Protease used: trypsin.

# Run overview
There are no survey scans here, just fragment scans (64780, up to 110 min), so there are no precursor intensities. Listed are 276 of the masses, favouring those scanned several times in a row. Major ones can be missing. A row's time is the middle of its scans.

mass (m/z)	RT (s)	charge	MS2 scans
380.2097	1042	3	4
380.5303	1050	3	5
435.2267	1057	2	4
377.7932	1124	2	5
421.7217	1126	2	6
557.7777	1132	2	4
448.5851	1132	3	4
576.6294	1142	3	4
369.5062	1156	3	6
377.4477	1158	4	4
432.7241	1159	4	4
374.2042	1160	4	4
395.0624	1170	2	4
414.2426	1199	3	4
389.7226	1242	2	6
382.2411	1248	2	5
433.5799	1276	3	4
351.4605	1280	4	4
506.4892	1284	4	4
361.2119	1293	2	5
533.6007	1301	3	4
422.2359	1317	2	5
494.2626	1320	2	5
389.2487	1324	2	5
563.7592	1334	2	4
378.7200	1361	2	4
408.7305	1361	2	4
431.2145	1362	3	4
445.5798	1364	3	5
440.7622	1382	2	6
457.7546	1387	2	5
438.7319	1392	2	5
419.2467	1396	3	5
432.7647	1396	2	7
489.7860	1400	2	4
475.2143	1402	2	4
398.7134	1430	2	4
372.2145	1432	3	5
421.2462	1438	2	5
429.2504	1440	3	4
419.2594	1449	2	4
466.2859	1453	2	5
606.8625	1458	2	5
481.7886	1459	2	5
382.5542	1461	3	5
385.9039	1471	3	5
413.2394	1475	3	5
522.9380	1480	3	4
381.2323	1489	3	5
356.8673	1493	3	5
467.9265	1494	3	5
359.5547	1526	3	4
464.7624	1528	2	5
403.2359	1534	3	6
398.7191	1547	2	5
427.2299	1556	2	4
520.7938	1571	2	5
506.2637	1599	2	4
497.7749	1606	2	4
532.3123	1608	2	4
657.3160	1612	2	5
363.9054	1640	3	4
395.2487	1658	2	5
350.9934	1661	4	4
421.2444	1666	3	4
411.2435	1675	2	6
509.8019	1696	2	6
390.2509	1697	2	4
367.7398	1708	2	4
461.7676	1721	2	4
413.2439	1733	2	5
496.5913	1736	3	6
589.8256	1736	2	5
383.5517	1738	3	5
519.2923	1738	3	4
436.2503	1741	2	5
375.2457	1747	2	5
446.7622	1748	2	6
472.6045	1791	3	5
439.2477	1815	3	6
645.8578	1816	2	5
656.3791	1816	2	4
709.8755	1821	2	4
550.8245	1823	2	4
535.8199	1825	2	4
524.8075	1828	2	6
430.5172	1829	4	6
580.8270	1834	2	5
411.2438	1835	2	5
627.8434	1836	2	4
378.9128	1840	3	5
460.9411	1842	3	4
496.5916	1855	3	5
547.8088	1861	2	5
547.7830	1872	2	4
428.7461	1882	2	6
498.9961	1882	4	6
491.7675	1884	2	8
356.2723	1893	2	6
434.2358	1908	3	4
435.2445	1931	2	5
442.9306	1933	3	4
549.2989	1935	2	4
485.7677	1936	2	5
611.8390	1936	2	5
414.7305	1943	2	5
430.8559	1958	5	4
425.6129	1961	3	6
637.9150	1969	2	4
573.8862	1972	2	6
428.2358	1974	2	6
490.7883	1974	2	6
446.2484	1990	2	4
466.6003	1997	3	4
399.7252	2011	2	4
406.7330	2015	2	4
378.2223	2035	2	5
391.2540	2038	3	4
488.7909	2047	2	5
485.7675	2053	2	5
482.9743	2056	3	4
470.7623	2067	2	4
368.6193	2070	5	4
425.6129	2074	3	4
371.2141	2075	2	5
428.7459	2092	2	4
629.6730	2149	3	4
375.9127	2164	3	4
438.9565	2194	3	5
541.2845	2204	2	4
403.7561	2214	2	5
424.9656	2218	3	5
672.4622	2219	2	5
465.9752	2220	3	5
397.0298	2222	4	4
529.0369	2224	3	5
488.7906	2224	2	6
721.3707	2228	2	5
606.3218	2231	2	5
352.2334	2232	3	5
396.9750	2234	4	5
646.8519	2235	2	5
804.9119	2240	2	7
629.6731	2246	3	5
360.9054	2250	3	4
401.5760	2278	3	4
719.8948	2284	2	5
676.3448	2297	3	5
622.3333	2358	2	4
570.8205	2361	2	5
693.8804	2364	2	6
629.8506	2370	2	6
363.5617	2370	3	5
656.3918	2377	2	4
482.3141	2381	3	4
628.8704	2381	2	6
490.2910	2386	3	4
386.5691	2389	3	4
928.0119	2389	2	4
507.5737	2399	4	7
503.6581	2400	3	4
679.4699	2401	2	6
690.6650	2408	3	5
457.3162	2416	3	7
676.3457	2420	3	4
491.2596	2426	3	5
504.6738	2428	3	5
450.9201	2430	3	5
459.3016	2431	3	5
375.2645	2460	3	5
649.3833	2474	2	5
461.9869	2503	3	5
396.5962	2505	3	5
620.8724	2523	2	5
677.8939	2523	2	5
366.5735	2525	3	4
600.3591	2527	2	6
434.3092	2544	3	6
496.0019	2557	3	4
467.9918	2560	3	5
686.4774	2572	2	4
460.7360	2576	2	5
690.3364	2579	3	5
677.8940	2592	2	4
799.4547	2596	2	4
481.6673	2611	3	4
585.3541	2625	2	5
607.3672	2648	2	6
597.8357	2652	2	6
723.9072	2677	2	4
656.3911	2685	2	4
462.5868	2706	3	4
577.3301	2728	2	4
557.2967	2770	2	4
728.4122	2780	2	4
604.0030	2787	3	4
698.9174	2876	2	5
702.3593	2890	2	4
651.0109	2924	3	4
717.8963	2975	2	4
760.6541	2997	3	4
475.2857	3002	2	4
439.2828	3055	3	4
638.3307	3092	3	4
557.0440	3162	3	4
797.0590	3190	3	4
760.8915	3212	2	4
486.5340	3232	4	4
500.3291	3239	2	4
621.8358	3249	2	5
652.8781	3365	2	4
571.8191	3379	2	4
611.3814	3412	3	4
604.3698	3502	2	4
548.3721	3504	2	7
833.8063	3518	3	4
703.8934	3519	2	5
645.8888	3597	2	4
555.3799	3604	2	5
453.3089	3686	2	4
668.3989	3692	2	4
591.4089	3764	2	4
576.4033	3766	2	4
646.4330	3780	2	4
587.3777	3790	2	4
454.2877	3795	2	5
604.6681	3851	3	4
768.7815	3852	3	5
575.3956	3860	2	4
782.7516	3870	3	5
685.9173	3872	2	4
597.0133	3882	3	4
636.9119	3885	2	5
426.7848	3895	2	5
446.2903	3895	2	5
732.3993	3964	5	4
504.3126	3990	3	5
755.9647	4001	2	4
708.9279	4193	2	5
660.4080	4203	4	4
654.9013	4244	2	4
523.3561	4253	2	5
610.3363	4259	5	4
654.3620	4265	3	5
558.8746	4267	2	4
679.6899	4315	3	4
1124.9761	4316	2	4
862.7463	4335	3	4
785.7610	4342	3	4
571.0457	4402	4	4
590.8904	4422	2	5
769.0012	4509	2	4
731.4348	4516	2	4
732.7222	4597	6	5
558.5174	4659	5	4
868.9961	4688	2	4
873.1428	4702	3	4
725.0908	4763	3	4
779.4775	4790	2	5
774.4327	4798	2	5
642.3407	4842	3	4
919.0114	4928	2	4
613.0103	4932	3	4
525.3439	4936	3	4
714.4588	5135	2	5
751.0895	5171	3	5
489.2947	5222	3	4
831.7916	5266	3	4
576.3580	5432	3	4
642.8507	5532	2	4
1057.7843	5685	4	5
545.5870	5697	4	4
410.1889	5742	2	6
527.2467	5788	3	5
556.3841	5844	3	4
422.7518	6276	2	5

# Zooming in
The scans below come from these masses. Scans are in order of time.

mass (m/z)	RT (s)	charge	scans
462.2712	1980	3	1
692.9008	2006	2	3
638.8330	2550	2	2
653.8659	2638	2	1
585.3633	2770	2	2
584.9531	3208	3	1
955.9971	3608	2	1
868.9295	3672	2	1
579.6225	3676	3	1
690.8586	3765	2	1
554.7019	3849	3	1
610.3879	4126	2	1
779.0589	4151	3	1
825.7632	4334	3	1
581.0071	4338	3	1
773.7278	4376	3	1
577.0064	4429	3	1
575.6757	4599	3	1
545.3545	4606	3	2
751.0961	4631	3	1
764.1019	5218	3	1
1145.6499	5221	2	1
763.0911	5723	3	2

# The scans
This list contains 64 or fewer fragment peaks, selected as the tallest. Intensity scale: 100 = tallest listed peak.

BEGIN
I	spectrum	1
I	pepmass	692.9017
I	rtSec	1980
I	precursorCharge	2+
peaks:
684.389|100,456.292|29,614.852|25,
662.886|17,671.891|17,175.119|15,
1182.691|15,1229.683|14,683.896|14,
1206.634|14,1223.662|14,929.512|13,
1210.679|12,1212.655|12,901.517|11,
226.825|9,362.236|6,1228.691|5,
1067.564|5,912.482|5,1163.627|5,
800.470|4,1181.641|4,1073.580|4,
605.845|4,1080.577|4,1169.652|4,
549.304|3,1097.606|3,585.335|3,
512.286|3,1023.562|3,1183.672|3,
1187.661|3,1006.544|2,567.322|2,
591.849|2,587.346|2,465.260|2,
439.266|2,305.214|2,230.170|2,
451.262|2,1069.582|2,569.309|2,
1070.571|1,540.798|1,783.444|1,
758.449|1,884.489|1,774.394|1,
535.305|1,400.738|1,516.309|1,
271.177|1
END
What each peak is: 684.389 (prec-NH3++); 456.292 (y4+); 175.119 (y1+); 1182.691 (a10+); 683.896 (prec-H2O++); 929.512 (b7+); 1210.679 (b10+); 901.517 (a7+); 362.236 (b1+); 912.482 (b7-NH3+); 800.470 (b6+); 605.845 (b10++); 1080.577 (b9-NH3+); 549.304 (b9++); 1097.606 (b9+); 585.335 (y5+); 512.286 (y10++); 1023.562 (y10+); 1006.544 (y10-NH3+); 567.322 (y5-H2O+); 587.346 (b4+); 465.260 (b7++); 439.266 (y4-NH3+); 305.214 (cleaved tag); 783.444 (b6-NH3+); 400.738 (b6++); 516.309 (b3+); 271.177 (y2-NH3+)
Putative IDs:
  [+304.2071]-GPGAGREPAIR (confidence 99%)

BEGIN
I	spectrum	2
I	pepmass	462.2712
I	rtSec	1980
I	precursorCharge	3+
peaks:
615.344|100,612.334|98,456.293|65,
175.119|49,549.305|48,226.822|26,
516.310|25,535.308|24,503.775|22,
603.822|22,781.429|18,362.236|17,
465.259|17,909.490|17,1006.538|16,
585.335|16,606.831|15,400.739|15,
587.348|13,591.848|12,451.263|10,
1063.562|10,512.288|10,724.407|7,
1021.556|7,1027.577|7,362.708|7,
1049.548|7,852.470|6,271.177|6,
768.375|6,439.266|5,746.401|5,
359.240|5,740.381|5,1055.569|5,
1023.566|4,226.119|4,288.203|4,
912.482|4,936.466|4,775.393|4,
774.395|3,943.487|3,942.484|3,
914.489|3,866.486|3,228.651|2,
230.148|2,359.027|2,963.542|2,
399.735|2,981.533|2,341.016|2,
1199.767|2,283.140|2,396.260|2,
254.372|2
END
The same neutral mass as scan 1, in a different charge state and at about the same time. The peaks in common include scan 1's b6++, b7++, b9++, y1+, y4+, y5+, y10+ and y10++.
What each peak is: 456.293 (y4+); 175.119 (y1+); 549.305 (b9++); 516.310 (b3+); 503.775 (y10-NH3++); 781.429 (y7-NH3+); 362.236 (b1+); 465.259 (b7++); 909.490 (y9-NH3+); 1006.538 (y10-NH3+); 585.335 (y5+); 400.739 (b6++); 587.348 (b4+); 512.288 (y10++); 724.407 (y6-NH3+); 362.708 (y6-NH3++); 852.470 (y8-NH3+); 271.177 (y2-NH3+); 439.266 (y4-NH3+); 359.240 (y3+); 1023.566 (y10+); 226.119 (int PGA); 288.203 (y2+); 912.482 (b7-NH3+); 228.651 (y4++); 399.735 (y7++); 283.140 (int PGAG)
Putative IDs:
  [+304.2071]-GPGAGREPAIR (confidence 99%)

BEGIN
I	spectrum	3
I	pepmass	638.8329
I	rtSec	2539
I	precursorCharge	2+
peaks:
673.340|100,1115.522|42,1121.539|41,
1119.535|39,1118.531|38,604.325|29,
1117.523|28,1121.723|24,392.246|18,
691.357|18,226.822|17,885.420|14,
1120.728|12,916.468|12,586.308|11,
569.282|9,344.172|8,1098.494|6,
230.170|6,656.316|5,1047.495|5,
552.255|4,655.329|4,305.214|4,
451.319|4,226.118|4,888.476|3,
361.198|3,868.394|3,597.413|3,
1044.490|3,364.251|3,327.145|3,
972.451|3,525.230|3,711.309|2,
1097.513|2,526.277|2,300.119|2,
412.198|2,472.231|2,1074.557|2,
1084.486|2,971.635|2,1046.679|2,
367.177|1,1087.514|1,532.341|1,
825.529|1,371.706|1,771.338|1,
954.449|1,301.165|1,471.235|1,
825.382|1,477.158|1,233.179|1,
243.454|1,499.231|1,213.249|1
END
What each peak is: 673.340 (y5+); 604.325 (b3+); 392.246 (b1+); 691.357 (b4+); 885.420 (y7+); 916.468 (b6+); 586.308 (y4+); 569.282 (y4-NH3+); 344.172 (y2-NH3+); 656.316 (y5-NH3+); 655.329 (y5-H2O+); 305.214 (cleaved tag); 226.118 (int PQ); 888.476 (a6+); 361.198 (y2+); 868.394 (y7-NH3+); 364.251 (a1+); 525.230 (int PDSPQ); 711.309 (int PDSPQW); 300.119 (int PDS); 412.198 (int PQW); 472.231 (y3-NH3+); 771.338 (y6-NH3+); 499.231 (int SPQW)
Putative IDs:
  [+304.2071]-SPDSPQWR (confidence 95%)

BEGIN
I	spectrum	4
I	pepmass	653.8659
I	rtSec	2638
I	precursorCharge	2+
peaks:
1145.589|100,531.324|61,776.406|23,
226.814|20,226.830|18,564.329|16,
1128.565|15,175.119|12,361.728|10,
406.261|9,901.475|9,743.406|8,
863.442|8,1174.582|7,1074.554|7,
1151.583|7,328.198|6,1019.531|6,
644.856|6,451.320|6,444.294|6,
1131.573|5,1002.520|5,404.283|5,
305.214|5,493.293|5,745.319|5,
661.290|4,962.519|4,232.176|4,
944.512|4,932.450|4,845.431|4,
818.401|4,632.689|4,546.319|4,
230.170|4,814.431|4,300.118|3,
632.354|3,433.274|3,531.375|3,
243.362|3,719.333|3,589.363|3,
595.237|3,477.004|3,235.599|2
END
What each peak is: 531.324 (y5+); 776.406 (b5+); 564.329 (b3+); 175.119 (y1+); 406.261 (b1+); 901.475 (y9+); 743.406 (y7+); 863.442 (b6+); 328.198 (y3-NH3+); 1019.531 (b8+); 644.856 (prec-H2O++); 444.294 (y4+); 305.214 (cleaved tag); 493.293 (b2+); 962.519 (b7+); 845.431 (b6-H2O+); 546.319 (b3-H2O+); 814.431 (y8+); 300.118 (int PDS)
Putative IDs:
  [+304.2071]-TSAPDSVGLR (confidence 99%)

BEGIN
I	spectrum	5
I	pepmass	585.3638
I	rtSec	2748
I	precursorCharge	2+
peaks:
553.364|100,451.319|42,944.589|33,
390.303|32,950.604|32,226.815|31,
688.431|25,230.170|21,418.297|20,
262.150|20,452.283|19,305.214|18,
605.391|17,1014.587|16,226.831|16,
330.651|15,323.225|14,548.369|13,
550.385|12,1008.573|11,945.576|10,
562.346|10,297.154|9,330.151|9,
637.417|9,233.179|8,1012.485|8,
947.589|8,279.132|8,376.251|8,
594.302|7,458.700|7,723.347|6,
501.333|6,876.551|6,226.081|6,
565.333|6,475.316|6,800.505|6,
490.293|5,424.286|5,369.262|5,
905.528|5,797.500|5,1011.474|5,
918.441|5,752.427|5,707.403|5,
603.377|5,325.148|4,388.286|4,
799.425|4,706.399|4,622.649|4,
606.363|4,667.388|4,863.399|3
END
What each peak is: no ion series assigned
Putative IDs: unknown

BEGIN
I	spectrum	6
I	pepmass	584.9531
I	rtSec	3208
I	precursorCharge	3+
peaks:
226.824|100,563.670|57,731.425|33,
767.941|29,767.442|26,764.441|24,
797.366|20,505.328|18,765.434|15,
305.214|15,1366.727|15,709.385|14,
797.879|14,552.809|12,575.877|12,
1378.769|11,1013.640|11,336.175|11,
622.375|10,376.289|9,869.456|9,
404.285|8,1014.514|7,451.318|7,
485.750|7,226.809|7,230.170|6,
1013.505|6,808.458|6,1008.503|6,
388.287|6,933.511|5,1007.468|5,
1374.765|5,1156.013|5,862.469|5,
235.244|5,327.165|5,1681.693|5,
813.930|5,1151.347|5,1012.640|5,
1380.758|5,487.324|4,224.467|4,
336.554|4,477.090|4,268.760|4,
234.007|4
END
What each peak is: 731.425 (b4+); 505.328 (b2+); 305.214 (cleaved tag); 376.289 (a1+); 404.285 (b1+); 933.511 (b6+); 862.469 (b5+); 487.324 (b2-H2O+)
Putative IDs:
  [+304.2071]-VTPEMAPQTEQM[+15.9949]A (confidence 90%)

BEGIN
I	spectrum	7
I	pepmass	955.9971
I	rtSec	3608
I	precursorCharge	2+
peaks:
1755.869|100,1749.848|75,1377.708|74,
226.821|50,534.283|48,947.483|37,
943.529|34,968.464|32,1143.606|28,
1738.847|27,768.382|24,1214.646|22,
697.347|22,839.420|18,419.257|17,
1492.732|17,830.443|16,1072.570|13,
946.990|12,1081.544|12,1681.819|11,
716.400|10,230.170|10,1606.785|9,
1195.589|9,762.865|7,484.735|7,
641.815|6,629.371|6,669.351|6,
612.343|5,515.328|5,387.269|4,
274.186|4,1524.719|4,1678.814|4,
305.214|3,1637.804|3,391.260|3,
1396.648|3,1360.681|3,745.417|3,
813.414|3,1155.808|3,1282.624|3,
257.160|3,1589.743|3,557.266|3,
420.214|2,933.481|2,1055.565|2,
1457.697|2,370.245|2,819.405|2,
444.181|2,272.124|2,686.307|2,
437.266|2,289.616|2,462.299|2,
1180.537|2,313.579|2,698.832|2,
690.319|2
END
What each peak is: 1377.708 (y12+); 534.283 (b2+); 947.483 (prec-NH3++); 943.529 (y8+); 968.464 (b6+); 1143.606 (y10+); 768.382 (b4+); 1214.646 (y11+); 697.347 (b3+); 839.420 (b5+); 419.257 (b1+); 1492.732 (y13+); 830.443 (y7+); 1072.570 (y9+); 946.990 (prec-H2O++); 1081.544 (b7+); 716.400 (y6+); 1195.589 (b8+); 629.371 (y5+); 669.351 (a3+); 612.343 (y5-NH3+); 515.328 (y4+); 387.269 (y3+); 274.186 (y2+); 1524.719 (b11+); 305.214 (cleaved tag); 1637.804 (b12+); 391.260 (a1+); 1360.681 (y12-NH3+); 813.414 (y7-NH3+); 1282.624 (b9+); 257.160 (y2-NH3+); 370.245 (y3-NH3+); 444.181 (int NSNQ); 272.124 (int AAE)
Putative IDs:
  [+304.2071]-NDYAAELNSNQLVR (confidence 99%)

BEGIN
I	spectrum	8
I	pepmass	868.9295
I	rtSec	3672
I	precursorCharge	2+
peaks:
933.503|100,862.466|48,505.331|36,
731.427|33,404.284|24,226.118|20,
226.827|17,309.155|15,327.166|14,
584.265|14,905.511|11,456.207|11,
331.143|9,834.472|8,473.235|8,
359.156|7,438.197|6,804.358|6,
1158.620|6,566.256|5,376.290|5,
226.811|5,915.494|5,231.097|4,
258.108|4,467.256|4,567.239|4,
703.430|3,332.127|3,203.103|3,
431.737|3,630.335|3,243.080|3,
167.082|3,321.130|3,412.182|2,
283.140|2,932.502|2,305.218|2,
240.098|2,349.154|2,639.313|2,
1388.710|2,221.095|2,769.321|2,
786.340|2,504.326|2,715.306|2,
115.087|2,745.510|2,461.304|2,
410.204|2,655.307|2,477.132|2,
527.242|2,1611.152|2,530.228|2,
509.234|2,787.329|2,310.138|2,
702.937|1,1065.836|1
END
Against scan 6, the neutral mass is about 15.99 Da lighter. Shared peaks include that scan's b1+, b2+, b4+, b5+ and b6+.
What each peak is: 933.503 (b6+); 862.466 (b5+); 505.331 (b2+); 731.427 (b4+); 404.284 (b1+); 226.118 (int PQ); 309.155 (int PQT-H2O); 327.166 (int PQT); 584.265 (int PQTEQ); 905.511 (a6+); 456.207 (int PQTE); 331.143 (y3-H2O+); 834.472 (a5+); 359.156 (int QTE); 804.358 (y7+); 1158.620 (b8+); 376.290 (a1+); 915.494 (b6-H2O+); 231.097 (int TE); 258.108 (int EQ); 703.430 (a4+); 332.127 (y3-NH3+); 203.103 (int TE-CO); 240.098 (int EQ-H2O); 349.154 (y3+); 1388.710 (b10+); 221.095 (y2+); 786.340 (y7-H2O+); 715.306 (int PQTEQM); 787.329 (y7-NH3+)
Putative IDs:
  [+304.2071]-VTPEMAPQTEQMA (confidence 99%)

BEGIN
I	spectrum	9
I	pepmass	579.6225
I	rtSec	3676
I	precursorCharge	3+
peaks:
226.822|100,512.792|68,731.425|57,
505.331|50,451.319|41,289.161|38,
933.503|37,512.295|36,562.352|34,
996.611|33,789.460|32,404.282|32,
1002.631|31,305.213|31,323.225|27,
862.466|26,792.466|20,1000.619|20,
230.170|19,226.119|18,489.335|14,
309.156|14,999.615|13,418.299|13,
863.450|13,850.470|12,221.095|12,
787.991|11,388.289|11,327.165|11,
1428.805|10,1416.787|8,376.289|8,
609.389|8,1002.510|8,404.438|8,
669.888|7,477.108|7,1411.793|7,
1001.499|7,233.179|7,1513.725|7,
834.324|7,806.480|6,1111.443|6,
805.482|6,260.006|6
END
The same neutral mass as scan 8, at another charge and at about the same time. Shared peaks include that scan's b1+, b2+, b4+, b5+, b6+ and y2+.
What each peak is: 731.425 (b4+); 505.331 (b2+); 933.503 (b6+); 404.282 (b1+); 305.213 (cleaved tag); 862.466 (b5+); 309.156 (int PQT-H2O); 221.095 (y2+); 327.165 (int PQT); 376.289 (a1+)
Putative IDs:
  [+304.2071]-VTPEMAPQTEQMA (confidence 99%)

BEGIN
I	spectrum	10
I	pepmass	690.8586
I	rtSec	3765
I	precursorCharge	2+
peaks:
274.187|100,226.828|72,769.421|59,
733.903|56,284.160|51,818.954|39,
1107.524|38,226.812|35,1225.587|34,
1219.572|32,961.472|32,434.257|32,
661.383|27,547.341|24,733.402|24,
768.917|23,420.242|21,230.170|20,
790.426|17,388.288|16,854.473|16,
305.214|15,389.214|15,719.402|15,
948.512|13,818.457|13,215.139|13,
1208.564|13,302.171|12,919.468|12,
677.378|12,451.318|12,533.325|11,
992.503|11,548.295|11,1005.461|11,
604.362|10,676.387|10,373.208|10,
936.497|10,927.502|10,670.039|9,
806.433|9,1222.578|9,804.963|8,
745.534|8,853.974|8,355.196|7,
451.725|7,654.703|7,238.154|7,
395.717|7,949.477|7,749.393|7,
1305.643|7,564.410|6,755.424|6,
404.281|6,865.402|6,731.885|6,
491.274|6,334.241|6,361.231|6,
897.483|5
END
What each peak is: 274.187 (y2+); 1107.524 (b7+); 961.472 (y8+); 420.242 (b1+); 305.214 (cleaved tag); 389.214 (y3+); 719.402 (b3+); 533.325 (b2+); 992.503 (b6+); 806.433 (b4+)
Putative IDs:
  [+304.2071]-DLWSADDVR (confidence 99%)

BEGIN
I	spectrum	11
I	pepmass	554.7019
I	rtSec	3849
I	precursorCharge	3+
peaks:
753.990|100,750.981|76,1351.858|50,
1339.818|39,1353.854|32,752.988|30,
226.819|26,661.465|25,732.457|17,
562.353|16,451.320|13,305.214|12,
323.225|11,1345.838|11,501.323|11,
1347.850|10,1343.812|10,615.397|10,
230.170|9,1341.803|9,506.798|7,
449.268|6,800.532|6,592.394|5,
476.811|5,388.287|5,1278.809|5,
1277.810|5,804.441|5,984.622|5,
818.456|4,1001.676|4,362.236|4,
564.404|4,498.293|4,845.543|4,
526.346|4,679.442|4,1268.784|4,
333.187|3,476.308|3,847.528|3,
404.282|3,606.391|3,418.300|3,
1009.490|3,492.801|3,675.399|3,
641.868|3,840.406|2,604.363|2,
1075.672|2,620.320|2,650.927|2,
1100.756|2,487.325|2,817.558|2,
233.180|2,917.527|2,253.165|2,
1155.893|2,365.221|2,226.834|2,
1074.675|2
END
What each peak is: 661.465 (y3+); 732.457 (b5+); 562.353 (b3+); 451.320 (y1+); 305.214 (cleaved tag); 501.323 (b7++); 449.268 (b2+); 800.532 (y4-NH3+); 984.622 (b7-NH3+); 1001.676 (y6+); 362.236 (b1+); 564.404 (y2+); 845.543 (b6+); 606.391 (b9++); 650.927 (y9++); 1100.756 (y7+); 817.558 (y4+)
Putative IDs:
  [+304.2071]-GSIVAIRPIK[+304.2071] (confidence 99%)

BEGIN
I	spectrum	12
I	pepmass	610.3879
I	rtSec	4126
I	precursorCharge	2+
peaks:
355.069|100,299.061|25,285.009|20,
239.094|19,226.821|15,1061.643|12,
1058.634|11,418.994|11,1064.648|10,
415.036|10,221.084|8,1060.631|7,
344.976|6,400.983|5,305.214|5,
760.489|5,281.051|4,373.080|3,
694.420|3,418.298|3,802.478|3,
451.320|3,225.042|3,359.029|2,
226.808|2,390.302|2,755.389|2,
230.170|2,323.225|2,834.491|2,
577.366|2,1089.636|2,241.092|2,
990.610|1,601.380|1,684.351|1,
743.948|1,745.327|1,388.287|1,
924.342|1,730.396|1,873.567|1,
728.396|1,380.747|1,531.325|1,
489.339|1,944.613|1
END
What each peak is: 305.214 (cleaved tag); 760.489 (b5+); 418.298 (b1+); 802.478 (y8+); 390.302 (a1+); 601.380 (prec-H2O++); 873.567 (b6+); 531.325 (y5+); 944.613 (b7+)
Putative IDs:
  [+304.2071]-ILSAAIATR (confidence 90%)

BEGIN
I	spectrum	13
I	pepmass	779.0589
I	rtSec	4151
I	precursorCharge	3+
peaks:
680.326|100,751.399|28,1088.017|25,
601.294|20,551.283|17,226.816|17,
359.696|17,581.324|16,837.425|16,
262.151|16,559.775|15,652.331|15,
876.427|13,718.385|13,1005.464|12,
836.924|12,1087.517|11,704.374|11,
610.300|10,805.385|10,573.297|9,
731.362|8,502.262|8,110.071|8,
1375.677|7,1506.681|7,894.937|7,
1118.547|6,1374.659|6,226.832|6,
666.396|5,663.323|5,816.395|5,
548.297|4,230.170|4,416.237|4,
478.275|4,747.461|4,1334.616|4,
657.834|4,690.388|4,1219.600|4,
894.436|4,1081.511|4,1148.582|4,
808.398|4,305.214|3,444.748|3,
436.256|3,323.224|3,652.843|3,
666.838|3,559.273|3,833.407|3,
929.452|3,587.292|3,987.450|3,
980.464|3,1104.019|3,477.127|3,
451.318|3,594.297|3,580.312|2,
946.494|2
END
What each peak is: 837.425 (y14++ M+1); 836.924 (y14++); 704.374 (y6+); 805.385 (b6+); 894.937 (y15++ M+1); 1374.659 (y11+); 663.323 (b4+); 816.395 (b12++); 548.297 (b3+); 478.275 (y4+); 894.436 (y15++); 1148.582 (y9+); 305.214 (cleaved tag); 833.407 (y7+); 929.452 (b14++); 980.464 (y17++); 594.297 (b9++); 946.494 (y8+)
Putative IDs:
  [+304.2071]-AGDDAARPEW[+15.9949]LEPEFGVR (confidence 40%)
  other (confidence 60%)

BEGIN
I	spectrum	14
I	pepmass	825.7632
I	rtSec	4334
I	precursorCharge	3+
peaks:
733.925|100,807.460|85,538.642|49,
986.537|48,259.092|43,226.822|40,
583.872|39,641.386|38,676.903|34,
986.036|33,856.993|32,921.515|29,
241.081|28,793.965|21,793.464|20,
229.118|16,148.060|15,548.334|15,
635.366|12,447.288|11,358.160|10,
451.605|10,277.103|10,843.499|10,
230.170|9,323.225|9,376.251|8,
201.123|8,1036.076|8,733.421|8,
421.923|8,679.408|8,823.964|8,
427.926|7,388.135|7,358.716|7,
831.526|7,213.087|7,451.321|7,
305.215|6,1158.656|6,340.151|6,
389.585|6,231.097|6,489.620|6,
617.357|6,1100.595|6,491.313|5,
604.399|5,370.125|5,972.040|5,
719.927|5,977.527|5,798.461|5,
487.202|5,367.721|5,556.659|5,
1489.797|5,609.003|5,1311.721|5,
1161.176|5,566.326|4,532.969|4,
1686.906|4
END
What each peak is: 733.925 (b9++); 807.460 (b10++); 986.537 (b13++ M+1); 259.092 (y2-H2O+); 583.872 (b6++); 641.386 (b7++); 676.903 (b8++); 986.036 (b13++); 856.993 (b11++); 921.515 (b12++); 229.118 (int VE); 148.060 (y1+); 548.334 (b3+); 635.366 (b4+); 447.288 (b2+); 358.160 (int VEE); 277.103 (y2+); 376.251 (b1+); 201.123 (int VE-CO); 388.135 (y3-H2O+); 305.215 (cleaved tag); 340.151 (int VEE-H2O); 617.357 (b4-H2O+); 977.527 (b13-NH3++); 798.461 (b10-H2O++); 487.202 (y4-H2O+)
Putative IDs:
  [+304.2071]-AATSVK[+304.2071]DANFVEEVEEE (confidence 99%)

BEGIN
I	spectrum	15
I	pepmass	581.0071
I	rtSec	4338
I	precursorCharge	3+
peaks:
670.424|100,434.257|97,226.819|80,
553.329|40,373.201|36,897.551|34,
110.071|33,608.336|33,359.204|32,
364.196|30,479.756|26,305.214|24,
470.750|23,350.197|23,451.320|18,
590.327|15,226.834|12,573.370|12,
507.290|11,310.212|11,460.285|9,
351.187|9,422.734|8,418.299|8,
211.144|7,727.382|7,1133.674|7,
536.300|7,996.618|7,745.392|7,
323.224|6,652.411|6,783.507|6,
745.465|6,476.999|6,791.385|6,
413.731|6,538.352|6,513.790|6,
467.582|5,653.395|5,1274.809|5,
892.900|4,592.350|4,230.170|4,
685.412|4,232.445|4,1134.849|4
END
What each peak is: 670.424 (y6+); 373.201 (b3++); 897.551 (y8+); 110.071 (immonium H); 608.336 (b2+); 364.196 (b3-H2O++); 479.756 (b5++); 305.214 (cleaved tag); 470.750 (b5-H2O++); 590.327 (b2-H2O+); 573.370 (y5+); 507.290 (b1+); 310.212 (int PLV); 460.285 (y4+); 422.734 (b4++); 211.144 (int IP); 727.382 (b3-H2O+); 1133.674 (y10+); 536.300 (b6++); 996.618 (y9+); 745.392 (b3+); 652.411 (y6-H2O+); 783.507 (y7+); 413.731 (b4-H2O++); 653.395 (y6-NH3+)
Putative IDs:
  [+304.2071]-W[+15.9949]THVNIPLVVSR (confidence 90%)

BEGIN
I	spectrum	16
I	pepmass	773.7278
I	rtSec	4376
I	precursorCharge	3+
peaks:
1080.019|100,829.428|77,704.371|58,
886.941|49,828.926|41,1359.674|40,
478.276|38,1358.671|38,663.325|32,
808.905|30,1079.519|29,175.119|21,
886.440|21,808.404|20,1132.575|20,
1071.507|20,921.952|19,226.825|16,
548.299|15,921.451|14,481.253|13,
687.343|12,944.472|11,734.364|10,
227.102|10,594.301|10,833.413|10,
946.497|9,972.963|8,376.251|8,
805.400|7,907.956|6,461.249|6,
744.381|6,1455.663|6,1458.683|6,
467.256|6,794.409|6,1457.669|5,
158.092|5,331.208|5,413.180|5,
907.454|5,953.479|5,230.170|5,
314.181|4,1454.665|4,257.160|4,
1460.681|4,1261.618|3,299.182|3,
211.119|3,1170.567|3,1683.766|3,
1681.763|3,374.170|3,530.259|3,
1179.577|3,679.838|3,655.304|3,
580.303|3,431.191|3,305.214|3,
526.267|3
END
What each peak is: 829.428 (y14++ M+1); 704.371 (y6+); 828.926 (y14++); 1359.674 (y11+ M+1); 478.276 (y4+); 1358.671 (y11+); 663.325 (b4+); 808.905 (b12++ M+1); 175.119 (y1+); 886.440 (y15++); 808.404 (b12++); 1132.575 (y9+); 921.952 (b14++ M+1); 548.299 (b3+); 921.451 (b14++); 481.253 (b7++); 687.343 (b10++); 944.472 (b7-NH3+); 734.364 (b5+); 227.102 (int PE); 594.301 (b9++); 833.413 (y7+); 946.497 (y8+); 376.251 (b1+); 805.400 (b6+); 461.249 (y4-NH3+); 158.092 (y1-NH3+); 331.208 (y3+); 413.180 (int PEW); 314.181 (y3-NH3+); 257.160 (y2-NH3+); 1261.618 (y10+); 299.182 (int AAR); 1170.567 (b9-NH3+); 374.170 (int PEF); 530.259 (int PEFGV); 679.838 (y11++); 655.304 (int PEWLE); 431.191 (int PEFG); 305.214 (cleaved tag); 526.267 (int PEWL)
Putative IDs:
  [+304.2071]-AGDDAARPEWLEPEFGVR (confidence 99%)

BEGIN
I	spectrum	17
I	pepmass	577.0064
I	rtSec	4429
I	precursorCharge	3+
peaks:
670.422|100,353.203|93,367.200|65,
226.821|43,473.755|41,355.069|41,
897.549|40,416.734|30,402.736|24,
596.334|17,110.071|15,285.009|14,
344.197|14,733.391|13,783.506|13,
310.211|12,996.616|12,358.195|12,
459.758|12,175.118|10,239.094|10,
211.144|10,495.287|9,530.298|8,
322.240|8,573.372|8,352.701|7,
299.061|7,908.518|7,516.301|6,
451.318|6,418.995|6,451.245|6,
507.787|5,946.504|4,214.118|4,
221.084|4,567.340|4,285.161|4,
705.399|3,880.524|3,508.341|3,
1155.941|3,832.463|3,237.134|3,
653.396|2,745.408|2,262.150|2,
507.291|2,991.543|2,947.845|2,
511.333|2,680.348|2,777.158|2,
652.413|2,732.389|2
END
Compared with scan 15, the neutral mass is about 12.00 Da lighter. Recurring here: that scan's y5+, y6+, y7+, y8+ and y9+. Shifted by that mass, divided by the ion's charge: scan 15's b1+ to 495.287, b2+ to 596.334, b3+ to 733.391, b3++ to 367.200, b4++ to 416.734.
What each peak is: 670.422 (y6+); 367.200 (b3++); 473.755 (b5++); 897.549 (y8+); 416.734 (b4++); 596.334 (b2+); 110.071 (immonium H); 733.391 (b3+); 783.506 (y7+); 310.211 (int PLV); 996.616 (y9+); 358.195 (b3-H2O++); 175.118 (y1+); 211.144 (int IP); 495.287 (b1+); 530.298 (b6++); 573.372 (y5+); 946.504 (b5+); 214.118 (int VN); 567.340 (y10++); 705.399 (a3+); 880.524 (y8-NH3+); 832.463 (b4+); 237.134 (int HV); 653.396 (y6-NH3+); 262.150 (y2+); 652.413 (y6-H2O+)
Putative IDs:
  [+304.2071]-W[+3.9949]THVNIPLVVSR (confidence 90%)

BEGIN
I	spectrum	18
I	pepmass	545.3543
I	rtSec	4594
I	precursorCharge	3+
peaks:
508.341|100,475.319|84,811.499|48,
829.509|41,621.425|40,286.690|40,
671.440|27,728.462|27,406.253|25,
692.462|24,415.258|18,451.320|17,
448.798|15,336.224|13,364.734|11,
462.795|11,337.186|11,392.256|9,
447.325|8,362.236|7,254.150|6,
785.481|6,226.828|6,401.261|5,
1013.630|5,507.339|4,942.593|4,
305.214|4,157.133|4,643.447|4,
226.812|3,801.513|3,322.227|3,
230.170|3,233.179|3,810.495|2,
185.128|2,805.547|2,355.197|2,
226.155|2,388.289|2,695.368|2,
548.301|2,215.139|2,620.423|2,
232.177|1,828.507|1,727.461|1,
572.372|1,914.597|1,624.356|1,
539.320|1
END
What each peak is: 508.341 (y2+); 475.319 (b2+); 811.499 (b6-H2O+); 829.509 (b6+); 621.425 (y3+); 671.440 (b4+); 728.462 (b5+); 692.462 (y4+); 451.320 (y1+); 447.325 (a2+); 362.236 (b1+); 254.150 (int PVG); 1013.630 (b8+); 942.593 (b7+); 305.214 (cleaved tag); 157.133 (int LA-CO); 643.447 (a4+); 801.513 (a6+); 185.128 (int LA); 805.547 (y5+); 355.197 (int PVGT); 215.139 (int TL); 572.372 (b3+); 914.597 (a7+); 539.320 (int PVGTLA)
Putative IDs:
  [+304.2071]-GIPVGTLAIGK[+304.2071] (confidence 99%)

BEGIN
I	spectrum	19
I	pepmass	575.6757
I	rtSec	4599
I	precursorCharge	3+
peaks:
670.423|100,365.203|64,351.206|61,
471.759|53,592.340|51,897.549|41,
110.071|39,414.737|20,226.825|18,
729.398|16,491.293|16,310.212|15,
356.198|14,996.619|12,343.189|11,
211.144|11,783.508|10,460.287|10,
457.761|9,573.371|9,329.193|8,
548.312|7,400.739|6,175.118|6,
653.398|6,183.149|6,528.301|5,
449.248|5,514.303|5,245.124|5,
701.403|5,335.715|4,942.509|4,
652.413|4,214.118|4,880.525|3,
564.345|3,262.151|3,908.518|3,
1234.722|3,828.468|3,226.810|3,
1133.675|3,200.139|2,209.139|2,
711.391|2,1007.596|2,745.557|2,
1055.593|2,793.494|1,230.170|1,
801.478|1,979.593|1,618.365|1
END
Compared with scan 17, this peptide measures about 3.99 Da lighter. The peaks in common include scan 17's y1+, y2+, y5+, y6+, y7+, y8+ and y9+. Shifted by that mass, divided by the ion's charge: that scan's b1+ to 491.293, b2+ to 592.340, b3+ to 729.398, b3++ to 365.203, b4+ to 828.468.
What each peak is: 670.423 (y6+); 365.203 (b3++); 471.759 (b5++); 592.340 (b2+); 897.549 (y8+); 110.071 (immonium H); 414.737 (b4++); 729.398 (b3+); 491.293 (b1+); 310.212 (int PLV); 356.198 (b3-H2O++); 996.619 (y9+); 211.144 (int IP); 783.508 (y7+); 460.287 (y4+); 573.371 (y5+); 175.118 (y1+); 653.398 (y6-NH3+); 183.149 (int IP-CO); 528.301 (b6++); 245.124 (y2-NH3+); 701.403 (a3+); 335.715 (y6++); 942.509 (b5+); 652.413 (y6-H2O+); 214.118 (int VN); 880.525 (y8-NH3+); 564.345 (a2+); 262.151 (y2+); 1234.722 (y11+); 828.468 (b4+); 1133.675 (y10+); 711.391 (b3-H2O+); 1055.593 (b6+); 979.593 (y9-NH3+)
Putative IDs:
  [+304.2071]-WTHVNIPLVVSR (confidence 99%)

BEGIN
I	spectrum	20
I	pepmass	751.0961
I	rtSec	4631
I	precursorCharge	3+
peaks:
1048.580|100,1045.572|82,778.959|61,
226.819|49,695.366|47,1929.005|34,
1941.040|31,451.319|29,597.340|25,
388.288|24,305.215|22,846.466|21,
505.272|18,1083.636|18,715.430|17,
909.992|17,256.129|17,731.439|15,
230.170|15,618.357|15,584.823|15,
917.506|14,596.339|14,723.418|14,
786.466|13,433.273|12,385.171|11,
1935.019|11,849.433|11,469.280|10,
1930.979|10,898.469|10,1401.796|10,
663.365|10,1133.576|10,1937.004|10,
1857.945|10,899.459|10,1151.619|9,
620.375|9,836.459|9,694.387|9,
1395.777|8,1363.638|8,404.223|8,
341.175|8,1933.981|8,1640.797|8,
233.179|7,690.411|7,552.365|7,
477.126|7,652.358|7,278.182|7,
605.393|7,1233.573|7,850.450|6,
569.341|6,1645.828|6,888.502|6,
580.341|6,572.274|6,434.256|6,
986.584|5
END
What each peak is: 778.959 (y11++); 695.366 (b3+); 451.319 (y1+); 305.215 (cleaved tag); 1083.636 (y7+); 715.430 (y3+); 584.823 (b7++); 786.466 (y4+); 433.273 (b1+); 899.459 (b5+); 1151.619 (b7-NH3+); 620.375 (y8++); 552.365 (y2+); 850.450 (b12++); 580.341 (b2+); 986.584 (y6+)
Putative IDs:
  [+304.2071]-QFDFGLRPSIAYTK[+304.2071] (confidence 99%)

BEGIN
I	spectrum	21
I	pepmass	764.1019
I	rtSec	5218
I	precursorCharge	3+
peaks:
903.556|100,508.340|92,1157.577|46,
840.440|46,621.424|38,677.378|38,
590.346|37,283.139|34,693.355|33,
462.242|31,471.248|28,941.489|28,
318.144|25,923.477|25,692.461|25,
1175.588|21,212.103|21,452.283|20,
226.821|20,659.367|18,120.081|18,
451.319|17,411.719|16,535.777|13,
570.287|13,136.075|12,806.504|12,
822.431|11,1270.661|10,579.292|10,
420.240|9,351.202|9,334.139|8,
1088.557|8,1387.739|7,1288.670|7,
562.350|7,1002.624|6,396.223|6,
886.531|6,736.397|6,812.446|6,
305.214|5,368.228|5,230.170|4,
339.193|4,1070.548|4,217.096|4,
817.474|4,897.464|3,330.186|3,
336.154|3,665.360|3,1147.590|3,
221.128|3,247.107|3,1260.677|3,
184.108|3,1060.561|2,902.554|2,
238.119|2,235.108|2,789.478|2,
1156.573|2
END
What each peak is: 903.556 (y6+); 508.340 (y2+); 1157.577 (b8-H2O+); 840.440 (b5+); 621.424 (y3+); 677.378 (b4+); 590.346 (b3+); 283.139 (int PNA); 941.489 (b6+); 318.144 (int TFS-H2O); 923.477 (b6-H2O+); 692.461 (y4+); 1175.588 (b8+); 212.103 (int PN); 452.283 (y6++); 659.367 (b4-H2O+); 120.081 (immonium F); 451.319 (y1+); 136.075 (immonium Y); 806.504 (y5+); 822.431 (b5-H2O+); 1270.661 (b9-H2O+); 420.240 (b1+); 1088.557 (b7+); 1387.739 (b10+); 1288.670 (b9+); 562.350 (a3+); 1002.624 (y7+); 396.223 (int PNAL); 886.531 (y6-NH3+); 812.446 (a5+); 305.214 (cleaved tag); 1070.548 (b7-H2O+); 217.096 (int FS-H2O); 336.154 (int TFS); 1147.590 (a8+); 1260.677 (a9+); 184.108 (int PN-CO); 1060.561 (a7+); 235.108 (int FS); 789.478 (y5-NH3+)
Putative IDs:
  [+304.2071]-DGISYTFSIVPNALGK[+304.2071] (confidence 99%)

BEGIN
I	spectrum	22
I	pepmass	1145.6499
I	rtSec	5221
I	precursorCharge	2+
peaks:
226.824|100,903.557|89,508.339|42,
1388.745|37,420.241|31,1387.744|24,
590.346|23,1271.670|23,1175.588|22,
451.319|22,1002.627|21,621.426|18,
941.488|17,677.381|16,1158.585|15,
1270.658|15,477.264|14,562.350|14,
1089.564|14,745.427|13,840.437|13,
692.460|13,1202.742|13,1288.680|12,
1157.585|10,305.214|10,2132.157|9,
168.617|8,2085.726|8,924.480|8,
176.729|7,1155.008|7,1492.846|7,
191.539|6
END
The same neutral mass as scan 21, in a different charge state and at about the same time. Shared peaks include that scan's b9+, b10+, y1+, y2+, y3+, y4+, y6+ and y7+.
What each peak is: 903.557 (y6+); 508.339 (y2+); 1388.745 (b10+ M+1); 420.241 (b1+); 1387.744 (b10+); 590.346 (b3+); 1271.670 (b9-H2O+ M+1); 1175.588 (b8+); 451.319 (y1+); 1002.627 (y7+); 621.426 (y3+); 941.488 (b6+); 677.381 (b4+); 1270.658 (b9-H2O+); 477.264 (b2+); 562.350 (a3+); 840.437 (b5+); 692.460 (y4+); 1202.742 (y9+); 1288.680 (b9+); 1157.585 (b8-H2O+); 305.214 (cleaved tag)
Putative IDs:
  [+304.2071]-DGISYTFSIVPNALGK[+304.2071] (confidence 99%)

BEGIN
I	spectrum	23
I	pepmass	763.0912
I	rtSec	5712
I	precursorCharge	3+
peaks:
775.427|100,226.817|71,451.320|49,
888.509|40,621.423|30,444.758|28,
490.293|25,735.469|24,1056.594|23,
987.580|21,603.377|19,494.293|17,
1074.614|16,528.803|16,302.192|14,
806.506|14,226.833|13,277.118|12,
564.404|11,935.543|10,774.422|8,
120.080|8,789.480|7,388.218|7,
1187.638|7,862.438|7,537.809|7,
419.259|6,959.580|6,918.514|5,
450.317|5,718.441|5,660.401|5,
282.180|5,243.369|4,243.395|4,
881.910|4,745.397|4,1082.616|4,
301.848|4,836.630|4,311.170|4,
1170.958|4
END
What each peak is: 775.427 (b5+); 451.320 (y1+); 888.509 (b6+); 621.423 (y3+); 490.293 (b2+); 735.469 (y4+); 1056.594 (b8-H2O+); 987.580 (b7+); 603.377 (b3+); 1074.614 (b8+); 806.506 (y5+); 277.118 (int FE); 564.404 (y2+); 935.543 (y6+); 120.080 (immonium F); 789.480 (y5-NH3+); 1187.638 (b9-H2O+); 419.259 (b1+); 959.580 (a7+); 918.514 (y6-NH3+); 718.441 (y4-NH3+); 660.401 (b4+); 1082.616 (y7+)
Putative IDs:
  [+304.2071]-NAIGDIVSMFEANGLK[+304.2071] (confidence 99%)

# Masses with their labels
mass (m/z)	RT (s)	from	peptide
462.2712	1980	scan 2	[+304.2071]-GPGAGREPAIR
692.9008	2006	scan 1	[+304.2071]-GPGAGREPAIR
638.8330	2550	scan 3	[+304.2071]-SPDSPQWR
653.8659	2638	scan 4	[+304.2071]-TSAPDSVGLR
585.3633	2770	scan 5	unknown
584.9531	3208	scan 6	[+304.2071]-VTPEMAPQTEQM[+15.9949]A
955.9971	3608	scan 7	[+304.2071]-NDYAAELNSNQLVR
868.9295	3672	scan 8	[+304.2071]-VTPEMAPQTEQMA
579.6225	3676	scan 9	[+304.2071]-VTPEMAPQTEQMA
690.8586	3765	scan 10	[+304.2071]-DLWSADDVR
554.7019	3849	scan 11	[+304.2071]-GSIVAIRPIK[+304.2071]
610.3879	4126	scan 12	[+304.2071]-ILSAAIATR
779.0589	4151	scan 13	[+304.2071]-AGDDAARPEW[+15.9949]LEPEFGVR (only a guess)
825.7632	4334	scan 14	[+304.2071]-AATSVK[+304.2071]DANFVEEVEEE
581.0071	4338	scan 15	[+304.2071]-W[+15.9949]THVNIPLVVSR
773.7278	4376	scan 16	[+304.2071]-AGDDAARPEWLEPEFGVR
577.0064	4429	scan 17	[+304.2071]-W[+3.9949]THVNIPLVVSR
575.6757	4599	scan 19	[+304.2071]-WTHVNIPLVVSR
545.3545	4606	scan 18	[+304.2071]-GIPVGTLAIGK[+304.2071]
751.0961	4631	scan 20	[+304.2071]-QFDFGLRPSIAYTK[+304.2071]
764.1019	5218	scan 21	[+304.2071]-DGISYTFSIVPNALGK[+304.2071]
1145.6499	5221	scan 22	[+304.2071]-DGISYTFSIVPNALGK[+304.2071]
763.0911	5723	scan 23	[+304.2071]-NAIGDIVSMFEANGLK[+304.2071]